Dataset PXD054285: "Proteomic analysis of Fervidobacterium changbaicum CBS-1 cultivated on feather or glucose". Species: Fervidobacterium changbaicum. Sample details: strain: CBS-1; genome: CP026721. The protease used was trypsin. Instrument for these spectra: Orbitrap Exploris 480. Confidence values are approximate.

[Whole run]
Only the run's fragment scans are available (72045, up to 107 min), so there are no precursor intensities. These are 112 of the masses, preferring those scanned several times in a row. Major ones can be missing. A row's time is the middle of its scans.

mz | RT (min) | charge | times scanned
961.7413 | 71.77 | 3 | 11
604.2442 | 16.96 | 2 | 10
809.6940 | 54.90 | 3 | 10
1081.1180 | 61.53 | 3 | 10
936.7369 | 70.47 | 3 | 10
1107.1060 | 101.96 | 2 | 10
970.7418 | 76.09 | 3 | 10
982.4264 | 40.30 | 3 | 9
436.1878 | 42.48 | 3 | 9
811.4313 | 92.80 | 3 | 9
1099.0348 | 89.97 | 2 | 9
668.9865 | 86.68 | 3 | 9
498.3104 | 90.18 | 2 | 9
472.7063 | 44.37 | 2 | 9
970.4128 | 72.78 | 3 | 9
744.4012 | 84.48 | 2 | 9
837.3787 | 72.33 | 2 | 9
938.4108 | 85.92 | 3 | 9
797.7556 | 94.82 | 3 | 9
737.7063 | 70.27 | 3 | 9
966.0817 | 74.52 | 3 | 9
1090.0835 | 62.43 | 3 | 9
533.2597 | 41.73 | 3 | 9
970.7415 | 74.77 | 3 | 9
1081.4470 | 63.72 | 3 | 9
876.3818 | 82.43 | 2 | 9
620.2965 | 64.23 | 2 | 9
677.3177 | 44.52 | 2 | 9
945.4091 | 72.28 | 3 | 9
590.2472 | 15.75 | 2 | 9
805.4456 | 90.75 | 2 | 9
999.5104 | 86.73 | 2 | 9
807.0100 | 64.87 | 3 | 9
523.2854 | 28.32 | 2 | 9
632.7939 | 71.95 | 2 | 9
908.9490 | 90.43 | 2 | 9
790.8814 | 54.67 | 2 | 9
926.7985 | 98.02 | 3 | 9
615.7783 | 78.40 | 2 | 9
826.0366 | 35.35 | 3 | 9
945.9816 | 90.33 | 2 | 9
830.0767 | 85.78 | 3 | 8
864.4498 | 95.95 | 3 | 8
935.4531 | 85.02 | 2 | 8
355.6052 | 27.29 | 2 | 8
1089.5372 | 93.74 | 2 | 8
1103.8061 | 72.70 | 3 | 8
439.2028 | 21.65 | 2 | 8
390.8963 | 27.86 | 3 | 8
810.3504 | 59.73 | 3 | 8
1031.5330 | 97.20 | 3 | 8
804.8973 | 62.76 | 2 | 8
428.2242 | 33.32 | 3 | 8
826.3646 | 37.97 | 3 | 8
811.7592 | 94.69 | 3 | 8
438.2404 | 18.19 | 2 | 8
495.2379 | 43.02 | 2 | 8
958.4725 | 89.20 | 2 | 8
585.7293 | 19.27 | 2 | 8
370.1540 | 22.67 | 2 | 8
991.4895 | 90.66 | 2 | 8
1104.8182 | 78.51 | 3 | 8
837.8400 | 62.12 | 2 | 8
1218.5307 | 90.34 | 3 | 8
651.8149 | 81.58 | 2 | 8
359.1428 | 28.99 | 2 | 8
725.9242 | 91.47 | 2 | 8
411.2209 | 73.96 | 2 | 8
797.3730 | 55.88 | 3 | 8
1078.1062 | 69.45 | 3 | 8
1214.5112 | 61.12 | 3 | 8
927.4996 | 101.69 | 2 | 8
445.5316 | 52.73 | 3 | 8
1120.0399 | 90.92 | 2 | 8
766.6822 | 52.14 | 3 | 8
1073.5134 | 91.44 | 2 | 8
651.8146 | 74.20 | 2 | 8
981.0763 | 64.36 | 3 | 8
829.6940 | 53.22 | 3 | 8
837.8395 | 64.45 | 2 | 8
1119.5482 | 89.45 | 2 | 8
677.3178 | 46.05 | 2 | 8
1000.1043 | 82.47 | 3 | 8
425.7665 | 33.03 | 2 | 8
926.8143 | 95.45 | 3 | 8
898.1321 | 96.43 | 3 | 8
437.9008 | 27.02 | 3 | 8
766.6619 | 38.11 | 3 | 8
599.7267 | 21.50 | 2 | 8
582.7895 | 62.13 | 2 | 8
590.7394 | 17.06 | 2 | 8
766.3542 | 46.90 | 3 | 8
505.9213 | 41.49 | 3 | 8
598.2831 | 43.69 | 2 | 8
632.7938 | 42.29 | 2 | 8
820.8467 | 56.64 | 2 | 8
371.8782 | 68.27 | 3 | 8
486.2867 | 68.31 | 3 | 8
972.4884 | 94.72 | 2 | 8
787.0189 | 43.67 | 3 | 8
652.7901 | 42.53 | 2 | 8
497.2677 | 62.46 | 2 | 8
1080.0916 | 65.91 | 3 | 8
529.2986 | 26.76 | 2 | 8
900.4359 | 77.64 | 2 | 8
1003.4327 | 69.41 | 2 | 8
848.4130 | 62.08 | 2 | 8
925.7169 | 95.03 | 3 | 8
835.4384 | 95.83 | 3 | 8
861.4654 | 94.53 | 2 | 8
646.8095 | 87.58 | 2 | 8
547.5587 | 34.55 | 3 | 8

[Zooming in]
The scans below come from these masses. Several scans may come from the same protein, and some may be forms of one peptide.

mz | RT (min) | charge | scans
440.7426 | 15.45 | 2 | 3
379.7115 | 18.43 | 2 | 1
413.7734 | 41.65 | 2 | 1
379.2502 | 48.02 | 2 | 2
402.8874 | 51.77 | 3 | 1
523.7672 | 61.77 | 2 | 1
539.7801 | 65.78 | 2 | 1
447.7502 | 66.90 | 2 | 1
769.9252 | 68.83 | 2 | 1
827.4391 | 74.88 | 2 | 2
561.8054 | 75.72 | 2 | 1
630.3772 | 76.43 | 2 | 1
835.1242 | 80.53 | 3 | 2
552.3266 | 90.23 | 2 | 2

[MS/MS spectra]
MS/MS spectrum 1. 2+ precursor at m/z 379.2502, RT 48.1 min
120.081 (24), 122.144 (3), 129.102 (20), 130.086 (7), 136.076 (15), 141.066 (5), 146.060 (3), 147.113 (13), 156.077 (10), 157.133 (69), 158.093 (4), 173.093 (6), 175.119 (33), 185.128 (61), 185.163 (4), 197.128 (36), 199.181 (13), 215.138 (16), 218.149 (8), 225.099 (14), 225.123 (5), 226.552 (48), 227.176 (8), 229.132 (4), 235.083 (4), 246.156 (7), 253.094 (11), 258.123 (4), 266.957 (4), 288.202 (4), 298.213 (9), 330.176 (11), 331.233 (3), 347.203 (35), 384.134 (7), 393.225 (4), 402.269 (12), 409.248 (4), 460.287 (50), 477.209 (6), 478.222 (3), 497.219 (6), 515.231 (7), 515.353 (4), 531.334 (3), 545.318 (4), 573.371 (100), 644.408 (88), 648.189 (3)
Interpretation: ALILTAR
Probability: 0.95
Labelled peaks: 157.133 a2 | 158.093 y1-NH3 | 173.093 int TA | 175.119 y1 | 185.128 b2 | 197.128 int LT-H2O | 199.181 int LI-CO | 215.138 int LT | 227.176 int LI | 229.132 y2-NH3 | 246.156 y2 | 298.213 b3 | 330.176 y3-NH3 | 347.203 y3 | 460.287 y4 | 573.371 y5

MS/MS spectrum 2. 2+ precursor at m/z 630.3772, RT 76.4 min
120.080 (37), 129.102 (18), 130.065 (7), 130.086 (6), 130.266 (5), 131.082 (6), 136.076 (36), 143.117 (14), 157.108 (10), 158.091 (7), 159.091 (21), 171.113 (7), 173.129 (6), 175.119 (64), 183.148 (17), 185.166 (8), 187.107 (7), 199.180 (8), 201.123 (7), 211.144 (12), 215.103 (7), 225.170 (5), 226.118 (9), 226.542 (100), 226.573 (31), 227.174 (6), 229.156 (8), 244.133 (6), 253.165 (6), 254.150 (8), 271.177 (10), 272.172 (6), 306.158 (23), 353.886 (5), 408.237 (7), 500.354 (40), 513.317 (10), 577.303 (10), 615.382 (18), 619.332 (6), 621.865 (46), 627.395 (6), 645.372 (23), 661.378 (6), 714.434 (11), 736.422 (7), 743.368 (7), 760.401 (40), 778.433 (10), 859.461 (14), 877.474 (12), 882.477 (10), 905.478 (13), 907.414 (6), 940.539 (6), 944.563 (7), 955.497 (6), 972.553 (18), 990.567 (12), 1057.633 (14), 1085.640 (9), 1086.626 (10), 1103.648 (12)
Interpretation: RLIFDDVLIR
Probability: 0.99
From: Phosphate propanoyltransferase (CBS1_05515, A0ABX5QRX8)
Labelled peaks: 120.080 imm F | 157.108 y1-H2O | 158.091 y1-NH3 | 175.119 y1 | 187.107 int DV-CO | 199.180 int LI-CO | 215.103 int DV | 227.174 int LI | 253.165 b2-NH3 | 271.177 y2-NH3 | 500.354 y4 | 513.317 b4-NH3 | 615.382 y5 | 621.865 precursor-NH3^2 | 645.372 b5 | 743.368 b6-NH3 | 760.401 b6 | 859.461 b7 | 877.474 y7 | 972.553 b8 | 990.567 y8 | 1057.633 a9 | 1085.640 b9 | 1086.626 y9-NH3 | 1103.648 y9

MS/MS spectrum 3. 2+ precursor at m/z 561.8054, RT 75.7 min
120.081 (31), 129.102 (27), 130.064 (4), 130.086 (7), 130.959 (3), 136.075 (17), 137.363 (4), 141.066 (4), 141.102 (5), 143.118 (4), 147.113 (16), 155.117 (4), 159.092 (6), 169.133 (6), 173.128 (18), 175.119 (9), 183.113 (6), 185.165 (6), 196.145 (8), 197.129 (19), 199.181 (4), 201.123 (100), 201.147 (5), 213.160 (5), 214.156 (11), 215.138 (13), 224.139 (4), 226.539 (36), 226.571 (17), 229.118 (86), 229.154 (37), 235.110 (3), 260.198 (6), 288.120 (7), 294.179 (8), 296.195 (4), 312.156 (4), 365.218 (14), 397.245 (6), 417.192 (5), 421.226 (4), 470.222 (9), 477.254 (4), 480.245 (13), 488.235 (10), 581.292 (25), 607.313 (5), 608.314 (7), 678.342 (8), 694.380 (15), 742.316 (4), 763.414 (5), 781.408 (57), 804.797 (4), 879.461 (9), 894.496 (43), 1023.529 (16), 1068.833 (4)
Interpretation: VEISLTDAFK
Probability: 0.99
From: Phosphate propanoyltransferase (CBS1_05515, A0ABX5QRX8)
Labelled peaks: 120.081 imm F | 129.102 y1-H2O | 130.086 y1-NH3 | 147.113 y1 | 197.129 int LT-H2O | 201.123 a2 | 215.138 int LT | 229.118 b2 | 288.120 int TDA | 294.179 y2 | 365.218 y3 | 480.245 y4 | 581.292 y5 | 694.380 y6 | 781.408 y7 | 894.496 y8 | 1023.529 y9

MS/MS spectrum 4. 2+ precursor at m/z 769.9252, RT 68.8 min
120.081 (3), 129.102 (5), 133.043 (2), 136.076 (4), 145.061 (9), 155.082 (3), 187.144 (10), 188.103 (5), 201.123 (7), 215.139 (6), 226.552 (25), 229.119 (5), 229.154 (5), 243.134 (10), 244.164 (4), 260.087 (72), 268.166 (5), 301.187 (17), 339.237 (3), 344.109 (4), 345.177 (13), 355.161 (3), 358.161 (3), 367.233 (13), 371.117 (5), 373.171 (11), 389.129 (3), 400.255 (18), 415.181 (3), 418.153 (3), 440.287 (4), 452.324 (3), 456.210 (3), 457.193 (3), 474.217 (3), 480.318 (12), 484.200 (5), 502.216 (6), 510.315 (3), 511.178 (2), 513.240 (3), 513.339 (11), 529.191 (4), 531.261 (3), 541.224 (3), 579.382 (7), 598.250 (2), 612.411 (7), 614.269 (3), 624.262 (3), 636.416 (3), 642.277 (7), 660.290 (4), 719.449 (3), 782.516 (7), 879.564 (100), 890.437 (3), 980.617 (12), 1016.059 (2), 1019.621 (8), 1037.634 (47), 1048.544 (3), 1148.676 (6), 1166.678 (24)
Interpretation: SGDLEGTPGIVIVGPK
Probability: 0.50
Next best: SGDIEGTPGIVIVGPK (0.50)
The I/L forms fit the peaks equally well.
From: Phosphate propanoyltransferase (CBS1_05515, A0ABX5QRX8)
Labelled peaks for the leading candidate: 129.102 y1-H2O | 145.061 b2 | 155.082 int PG | 201.123 int DL-CO | 215.139 int LE-CO | 229.119 int DL | 243.134 int LE | 244.164 y2 | 260.087 b3 | 268.166 int PGI | 301.187 y3 | 345.177 a4 | 355.161 b4-H2O | 358.161 int DLE | 367.233 int PGIV | 373.171 b4 | 400.255 y4 | 415.181 int GDLE | 440.287 y9^2 | 474.217 a5 | 480.318 int PGIVI | 484.200 b5-H2O | 502.216 b5 | 510.315 y11-H2O^2 | 513.339 y5 | 541.224 b6-H2O | 579.382 int PGIVIV | 612.411 y6 | 642.277 b7-H2O | 782.516 y8 | 879.564 y9 | 980.617 y10 | 1019.621 y11-H2O | 1037.634 y11 | 1148.676 y12-H2O | 1166.678 y12

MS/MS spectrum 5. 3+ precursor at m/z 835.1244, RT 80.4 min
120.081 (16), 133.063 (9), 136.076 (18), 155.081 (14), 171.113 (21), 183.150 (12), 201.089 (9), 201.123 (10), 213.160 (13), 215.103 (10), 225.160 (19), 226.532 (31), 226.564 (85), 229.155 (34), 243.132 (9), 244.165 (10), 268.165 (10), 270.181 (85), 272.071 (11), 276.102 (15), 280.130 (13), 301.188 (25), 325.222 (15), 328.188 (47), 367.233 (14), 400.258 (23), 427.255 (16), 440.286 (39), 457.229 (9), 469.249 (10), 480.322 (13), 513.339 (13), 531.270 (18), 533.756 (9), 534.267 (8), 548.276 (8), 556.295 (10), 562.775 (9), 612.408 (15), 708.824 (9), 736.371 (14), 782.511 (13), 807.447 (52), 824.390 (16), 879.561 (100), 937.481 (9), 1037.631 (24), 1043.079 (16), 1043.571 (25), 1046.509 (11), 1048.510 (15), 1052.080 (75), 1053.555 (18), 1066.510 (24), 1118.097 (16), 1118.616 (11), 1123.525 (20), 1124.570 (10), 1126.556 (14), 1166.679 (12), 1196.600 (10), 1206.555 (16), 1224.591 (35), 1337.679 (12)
Interpretation: LGVMPPVRDSGDLEGTPGIVIVGPK
Probability: 0.50
Next best: LGVMPPVRDSGDIEGTPGIVIVGPK (0.50)
The I/L forms fit the peaks equally well.
From: Phosphate propanoyltransferase (CBS1_05515, A0ABX5QRX8)
Labelled peaks for the leading candidate: 155.081 int PG | 171.113 b2 | 213.160 int IV | 243.132 int LE | 244.165 y2 | 268.165 int PGI | 270.181 b3 | 301.188 y3 | 367.233 int PGIV | 400.258 y4 | 440.286 y9^2 | 513.339 y5 | 612.408 y6 | 782.511 y8 | 879.561 y9 | 937.481 b19-H2O^2 | 1037.631 y11 | 1043.079 y21-H2O^2 | 1043.571 y21-H2O^2 isotope | 1052.080 y21^2 | 1166.679 y12 | 1196.600 a12 | 1224.591 b12 | 1337.679 b13

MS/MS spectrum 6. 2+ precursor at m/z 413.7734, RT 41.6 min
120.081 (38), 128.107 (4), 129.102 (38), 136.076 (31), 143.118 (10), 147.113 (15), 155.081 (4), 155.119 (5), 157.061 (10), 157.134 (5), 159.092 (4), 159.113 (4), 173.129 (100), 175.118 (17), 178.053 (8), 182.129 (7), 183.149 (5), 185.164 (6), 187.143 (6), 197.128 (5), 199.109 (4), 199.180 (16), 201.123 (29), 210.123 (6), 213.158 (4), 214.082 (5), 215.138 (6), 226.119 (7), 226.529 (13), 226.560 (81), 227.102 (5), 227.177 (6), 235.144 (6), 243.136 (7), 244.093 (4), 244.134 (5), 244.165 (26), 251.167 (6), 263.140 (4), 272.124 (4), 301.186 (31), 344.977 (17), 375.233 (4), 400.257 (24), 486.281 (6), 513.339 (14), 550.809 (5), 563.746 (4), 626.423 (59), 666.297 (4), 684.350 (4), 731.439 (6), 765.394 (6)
Interpretation: TVIIVGPK
Probability: 0.99
From: Phosphate propanoyltransferase (CBS1_05515, A0ABX5QRX8)
Labelled peaks: 129.102 y1-H2O | 147.113 y1 | 173.129 a2 | 201.123 b2 | 244.165 y2 | 301.186 y3 | 400.257 y4 | 513.339 y5 | 626.423 y6

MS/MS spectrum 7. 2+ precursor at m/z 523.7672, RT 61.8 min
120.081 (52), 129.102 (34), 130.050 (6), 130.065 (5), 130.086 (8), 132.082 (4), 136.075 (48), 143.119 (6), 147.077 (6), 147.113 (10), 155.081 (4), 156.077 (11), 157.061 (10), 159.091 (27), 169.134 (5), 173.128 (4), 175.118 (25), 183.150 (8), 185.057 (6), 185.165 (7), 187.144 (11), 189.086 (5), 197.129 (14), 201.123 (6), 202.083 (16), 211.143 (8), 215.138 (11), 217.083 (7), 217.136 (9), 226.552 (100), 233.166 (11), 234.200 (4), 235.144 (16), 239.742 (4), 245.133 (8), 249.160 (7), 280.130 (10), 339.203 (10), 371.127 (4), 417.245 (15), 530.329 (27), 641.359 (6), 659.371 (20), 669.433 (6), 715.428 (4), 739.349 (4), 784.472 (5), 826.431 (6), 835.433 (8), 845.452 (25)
Interpretation: SNWEILER
Probability: 0.95
From: SagB/ThcOx family dehydrogenase (CBS1_04060, A0ABX5QUM8)
Labelled peaks: 159.091 imm W | 175.118 y1 | 185.057 b2-NH3 | 202.083 b2 | 417.245 y3 | 530.329 y4 | 641.359 y5-H2O | 659.371 y5 | 845.452 y6

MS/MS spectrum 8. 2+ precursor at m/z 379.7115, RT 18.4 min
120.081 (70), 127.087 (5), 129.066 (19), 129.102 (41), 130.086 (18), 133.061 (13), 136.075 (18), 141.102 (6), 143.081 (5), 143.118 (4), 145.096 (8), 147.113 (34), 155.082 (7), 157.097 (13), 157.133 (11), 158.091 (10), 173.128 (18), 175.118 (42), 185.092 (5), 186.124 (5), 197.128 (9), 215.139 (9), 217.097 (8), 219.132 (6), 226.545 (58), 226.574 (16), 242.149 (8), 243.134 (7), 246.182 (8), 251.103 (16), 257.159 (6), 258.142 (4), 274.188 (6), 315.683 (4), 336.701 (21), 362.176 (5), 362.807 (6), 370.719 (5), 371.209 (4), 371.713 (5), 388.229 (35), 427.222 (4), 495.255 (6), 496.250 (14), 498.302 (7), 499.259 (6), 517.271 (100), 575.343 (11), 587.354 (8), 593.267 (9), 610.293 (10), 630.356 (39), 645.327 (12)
Interpretation: GAIENVR
Probability: 0.98
From: Phosphate propanoyltransferase (CBS1_05515, A0ABX5QRX8)
Labelled peaks: 129.066 b2 | 158.091 y1-NH3 | 175.118 y1 | 242.149 b3 | 257.159 y2-NH3 | 274.188 y2 | 315.683 y5^2 | 388.229 y3 | 499.259 y4-H2O | 517.271 y4 | 630.356 y5

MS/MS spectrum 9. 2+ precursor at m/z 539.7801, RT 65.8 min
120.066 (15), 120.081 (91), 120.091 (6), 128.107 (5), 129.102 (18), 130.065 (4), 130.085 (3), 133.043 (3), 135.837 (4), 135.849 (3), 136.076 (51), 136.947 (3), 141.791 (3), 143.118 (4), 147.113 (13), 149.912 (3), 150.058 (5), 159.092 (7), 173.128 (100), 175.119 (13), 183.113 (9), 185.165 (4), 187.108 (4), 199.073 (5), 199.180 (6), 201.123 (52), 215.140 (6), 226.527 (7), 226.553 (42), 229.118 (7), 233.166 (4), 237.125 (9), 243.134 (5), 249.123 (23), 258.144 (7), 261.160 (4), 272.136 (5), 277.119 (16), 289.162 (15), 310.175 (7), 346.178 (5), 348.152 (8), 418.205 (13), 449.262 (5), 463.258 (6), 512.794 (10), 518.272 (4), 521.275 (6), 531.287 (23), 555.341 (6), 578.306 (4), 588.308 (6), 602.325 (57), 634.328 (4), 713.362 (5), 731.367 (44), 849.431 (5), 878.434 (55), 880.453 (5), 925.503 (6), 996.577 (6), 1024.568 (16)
Interpretation: SLFEAIENR
Probability: 0.99
From: SagB/ThcOx family dehydrogenase (CBS1_04060, A0ABX5QUM8)
Labelled peaks: 120.081 imm F | 173.128 a2 | 175.119 y1 | 183.113 b2-H2O | 201.123 b2 | 215.140 int IE-CO | 233.166 int LF-CO | 243.134 int IE | 249.123 int FE-CO | 261.160 int LF | 272.136 y2-NH3 | 277.119 int FE | 289.162 y2 | 348.152 int FEA | 418.205 y3 | 531.287 y4 | 602.325 y5 | 713.362 y6-H2O | 731.367 y6 | 878.434 y7

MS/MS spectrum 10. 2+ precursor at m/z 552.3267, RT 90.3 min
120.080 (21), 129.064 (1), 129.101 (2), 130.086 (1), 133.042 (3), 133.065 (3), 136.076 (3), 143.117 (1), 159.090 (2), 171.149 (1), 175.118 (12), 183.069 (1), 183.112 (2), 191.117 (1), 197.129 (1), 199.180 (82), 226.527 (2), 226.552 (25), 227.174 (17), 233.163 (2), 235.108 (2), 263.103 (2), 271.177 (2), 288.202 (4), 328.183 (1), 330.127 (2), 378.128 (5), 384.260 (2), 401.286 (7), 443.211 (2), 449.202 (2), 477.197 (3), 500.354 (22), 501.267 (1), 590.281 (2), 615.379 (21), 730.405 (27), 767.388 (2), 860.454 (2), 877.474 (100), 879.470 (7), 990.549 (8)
Against scan 2, this peptide measures about 156.10 Da lighter. Shared peaks include scan 2's y1, y4, y5, y7 and y8.
Interpretation: LIFDDVLIR
Probability: 0.99
From: Phosphate propanoyltransferase (CBS1_05515, A0ABX5QRX8)
Labelled peaks: 120.080 imm F | 175.118 y1 | 199.180 a2 | 227.174 b2 | 235.108 int FD-CO | 263.103 int FD | 271.177 y2-NH3 | 288.202 y2 | 328.183 int DVL | 330.127 int DDV | 378.128 int FDD | 384.260 y3-NH3 | 401.286 y3 | 443.211 int DDVL | 477.197 int FDDV | 500.354 y4 | 615.379 y5 | 730.405 y6 | 860.454 y7-NH3 | 877.474 y7 | 990.549 y8

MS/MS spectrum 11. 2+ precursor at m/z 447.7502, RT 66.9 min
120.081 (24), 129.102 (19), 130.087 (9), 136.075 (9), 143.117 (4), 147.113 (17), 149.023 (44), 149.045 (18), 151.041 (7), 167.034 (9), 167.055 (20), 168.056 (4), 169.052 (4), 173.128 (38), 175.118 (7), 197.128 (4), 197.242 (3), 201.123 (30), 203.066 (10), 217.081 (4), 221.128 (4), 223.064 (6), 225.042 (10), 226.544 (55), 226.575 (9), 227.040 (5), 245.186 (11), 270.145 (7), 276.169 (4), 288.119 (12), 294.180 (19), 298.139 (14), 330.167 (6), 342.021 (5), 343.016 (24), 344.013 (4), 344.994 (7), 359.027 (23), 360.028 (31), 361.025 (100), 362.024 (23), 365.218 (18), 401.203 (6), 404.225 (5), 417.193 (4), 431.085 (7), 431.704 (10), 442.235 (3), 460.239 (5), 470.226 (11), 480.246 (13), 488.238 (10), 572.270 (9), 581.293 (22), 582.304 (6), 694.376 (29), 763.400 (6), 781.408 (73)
Compared with scan 3, this peptide measures about 228.11 Da lighter. Recurring here: that scan's y1, y2, y3, y4, y5, y6 and y7.
Interpretation: ISLTDAFK
Probability: 0.99
From: Phosphate propanoyltransferase (CBS1_05515, A0ABX5QRX8)
Labelled peaks: 120.081 imm F | 129.102 y1-H2O | 130.087 y1-NH3 | 147.113 y1 | 173.128 a2 | 201.123 b2 | 276.169 y2-H2O | 288.119 int TDA | 294.180 y2 | 330.167 int LTD | 365.218 y3 | 401.203 int LTDA | 480.246 y4 | 581.293 y5 | 694.376 y6 | 763.400 y7-H2O | 781.408 y7

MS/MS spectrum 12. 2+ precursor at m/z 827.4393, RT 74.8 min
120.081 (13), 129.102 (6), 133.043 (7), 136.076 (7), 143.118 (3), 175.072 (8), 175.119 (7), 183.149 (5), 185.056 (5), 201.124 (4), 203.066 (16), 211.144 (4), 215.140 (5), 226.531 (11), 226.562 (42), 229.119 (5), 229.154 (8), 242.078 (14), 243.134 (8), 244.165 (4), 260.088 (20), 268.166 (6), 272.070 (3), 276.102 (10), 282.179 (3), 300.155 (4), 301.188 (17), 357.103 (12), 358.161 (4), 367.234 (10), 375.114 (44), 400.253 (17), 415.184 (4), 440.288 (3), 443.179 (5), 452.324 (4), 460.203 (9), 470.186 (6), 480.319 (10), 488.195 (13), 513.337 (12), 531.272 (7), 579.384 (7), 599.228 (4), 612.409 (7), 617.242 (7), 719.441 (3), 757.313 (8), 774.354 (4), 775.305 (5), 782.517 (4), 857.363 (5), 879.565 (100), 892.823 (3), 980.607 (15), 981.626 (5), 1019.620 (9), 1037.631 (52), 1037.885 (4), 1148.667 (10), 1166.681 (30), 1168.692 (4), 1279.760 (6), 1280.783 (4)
Interpretation: DSGDLEGTPGIVIVGPK
Probability: 0.50
Next best: DSGDIEGTPGIVIVGPK (0.50)
The I/L forms fit the peaks equally well.
From: Phosphate propanoyltransferase (CBS1_05515, A0ABX5QRX8)
Labelled peaks for the leading candidate: 129.102 y1-H2O | 175.072 a2 | 185.056 b2-H2O | 201.124 int DL-CO | 203.066 b2 | 215.140 int LE-CO | 229.119 int DL | 242.078 b3-H2O | 243.134 int LE | 244.165 y2 | 260.088 b3 | 268.166 int PGI | 300.155 int LEG | 301.188 y3 | 357.103 b4-H2O | 358.161 int DLE | 367.234 int PGIV | 375.114 b4 | 400.253 y4 | 415.184 int GDLE | 440.288 y9^2 | 460.203 a5 | 470.186 b5-H2O | 480.319 int PGIVI | 488.195 b5 | 513.337 y5 | 579.384 int PGIVIV | 599.228 b6-H2O | 612.409 y6 | 617.242 b6 | 757.313 b8-H2O | 775.305 b8 | 782.517 y8 | 879.565 y9 | 980.607 y10 | 1019.620 y11-H2O | 1037.631 y11 | 1148.667 y12-H2O | 1166.681 y12 | 1279.760 y13

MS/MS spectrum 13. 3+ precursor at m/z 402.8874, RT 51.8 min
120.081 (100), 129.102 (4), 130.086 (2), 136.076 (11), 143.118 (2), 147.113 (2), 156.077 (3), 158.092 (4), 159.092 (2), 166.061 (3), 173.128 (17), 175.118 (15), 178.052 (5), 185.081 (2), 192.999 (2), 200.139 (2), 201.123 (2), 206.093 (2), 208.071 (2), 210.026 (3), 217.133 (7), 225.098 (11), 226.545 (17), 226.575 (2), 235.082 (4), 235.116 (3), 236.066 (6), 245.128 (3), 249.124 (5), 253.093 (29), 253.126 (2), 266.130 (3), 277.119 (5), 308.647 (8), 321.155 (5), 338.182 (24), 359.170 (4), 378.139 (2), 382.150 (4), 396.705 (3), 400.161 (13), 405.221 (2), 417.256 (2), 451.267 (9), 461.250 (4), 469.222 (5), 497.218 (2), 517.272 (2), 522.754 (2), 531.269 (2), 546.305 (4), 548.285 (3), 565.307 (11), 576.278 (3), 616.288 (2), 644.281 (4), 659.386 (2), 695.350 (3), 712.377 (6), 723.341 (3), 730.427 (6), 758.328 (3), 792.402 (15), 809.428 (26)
Relative to scan 9, the neutral mass is about 128.09 Da heavier. Shared peaks include that scan's b2. Moved by the same mass: scan 9's y2 to 417.256 (y3 here), y3 to 546.305 (y4 here), y4 to 659.386 (y5 here), y5 to 730.427 (y6 here).
Interpretation: SLFEAIENRK
Probability: 0.99
From: SagB/ThcOx family dehydrogenase (CBS1_04060, A0ABX5QUM8)
Labelled peaks: 120.081 imm F | 129.102 y1-H2O | 130.086 y1-NH3 | 147.113 y1 | 173.128 a2 | 201.123 b2 | 417.256 y3 | 546.305 y4 | 659.386 y5 | 730.427 y6

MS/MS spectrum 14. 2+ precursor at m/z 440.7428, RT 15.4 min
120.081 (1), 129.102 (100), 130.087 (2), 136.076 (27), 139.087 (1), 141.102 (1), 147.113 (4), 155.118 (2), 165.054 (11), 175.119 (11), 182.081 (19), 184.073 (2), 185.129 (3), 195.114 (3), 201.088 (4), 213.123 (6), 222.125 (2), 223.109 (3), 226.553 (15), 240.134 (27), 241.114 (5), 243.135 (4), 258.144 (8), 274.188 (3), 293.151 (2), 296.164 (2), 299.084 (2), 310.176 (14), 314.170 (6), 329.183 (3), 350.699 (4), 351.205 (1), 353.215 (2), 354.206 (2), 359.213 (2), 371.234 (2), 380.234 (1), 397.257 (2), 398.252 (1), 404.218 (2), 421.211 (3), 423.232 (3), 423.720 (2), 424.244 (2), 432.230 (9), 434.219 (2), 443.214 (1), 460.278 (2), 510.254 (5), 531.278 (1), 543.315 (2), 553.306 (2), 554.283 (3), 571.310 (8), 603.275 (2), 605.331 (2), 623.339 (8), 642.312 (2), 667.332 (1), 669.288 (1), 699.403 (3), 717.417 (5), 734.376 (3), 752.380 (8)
Interpretation: KELFSEK
Probability: 0.98
Labelled peaks: 120.081 imm F | 129.102 y1-H2O | 130.087 y1-NH3 | 147.113 y1 | 240.134 b2-H2O | 241.114 b2-NH3 | 258.144 b2 | 353.215 b3-H2O | 354.206 b3-NH3 | 371.234 b3 | 432.230 precursor-NH3^2 | 510.254 y4 | 605.331 b5 | 623.339 y5 | 734.376 b6 | 752.380 y6

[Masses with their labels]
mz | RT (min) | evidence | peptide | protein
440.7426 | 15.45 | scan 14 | KELFSEK | -
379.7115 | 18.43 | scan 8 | GAIENVR | Phosphate propanoyltransferase (A0ABX5QRX8)
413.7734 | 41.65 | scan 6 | TVIIVGPK | Phosphate propanoyltransferase (A0ABX5QRX8)
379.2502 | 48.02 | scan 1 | ALILTAR | -
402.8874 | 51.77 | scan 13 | SLFEAIENRK | SagB/ThcOx family dehydrogenase (A0ABX5QUM8)
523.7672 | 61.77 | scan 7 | SNWEILER | SagB/ThcOx family dehydrogenase (A0ABX5QUM8)
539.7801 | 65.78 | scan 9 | SLFEAIENR | SagB/ThcOx family dehydrogenase (A0ABX5QUM8)
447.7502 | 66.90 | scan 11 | ISLTDAFK | Phosphate propanoyltransferase (A0ABX5QRX8)
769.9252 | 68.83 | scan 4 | SGDLEGTPGIVIVGPK (I or L uncertain) | Phosphate propanoyltransferase (A0ABX5QRX8)
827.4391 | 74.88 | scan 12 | DSGDLEGTPGIVIVGPK (I or L uncertain) | Phosphate propanoyltransferase (A0ABX5QRX8)
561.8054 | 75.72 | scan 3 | VEISLTDAFK | Phosphate propanoyltransferase (A0ABX5QRX8)
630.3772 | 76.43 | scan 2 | RLIFDDVLIR | Phosphate propanoyltransferase (A0ABX5QRX8)
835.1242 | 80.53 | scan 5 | LGVMPPVRDSGDLEGTPGIVIVGPK (I or L uncertain) | Phosphate propanoyltransferase (A0ABX5QRX8)
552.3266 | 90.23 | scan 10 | LIFDDVLIR | Phosphate propanoyltransferase (A0ABX5QRX8)

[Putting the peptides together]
- Scans 2, 3, 4, 5, 6, 8, 10, 11 and 12: 9 peptides of Phosphate propanoyltransferase (CBS1_05515, A0ABX5QRX8). These scans cover residues 51-65, 76-110 and 154-163 of its 196 residues.
- Scans 7, 9 and 13: 3 peptides of SagB/ThcOx family dehydrogenase (CBS1_04060, A0ABX5QUM8). These scans cover residues 11-18 and 58-67 of its 248 residues.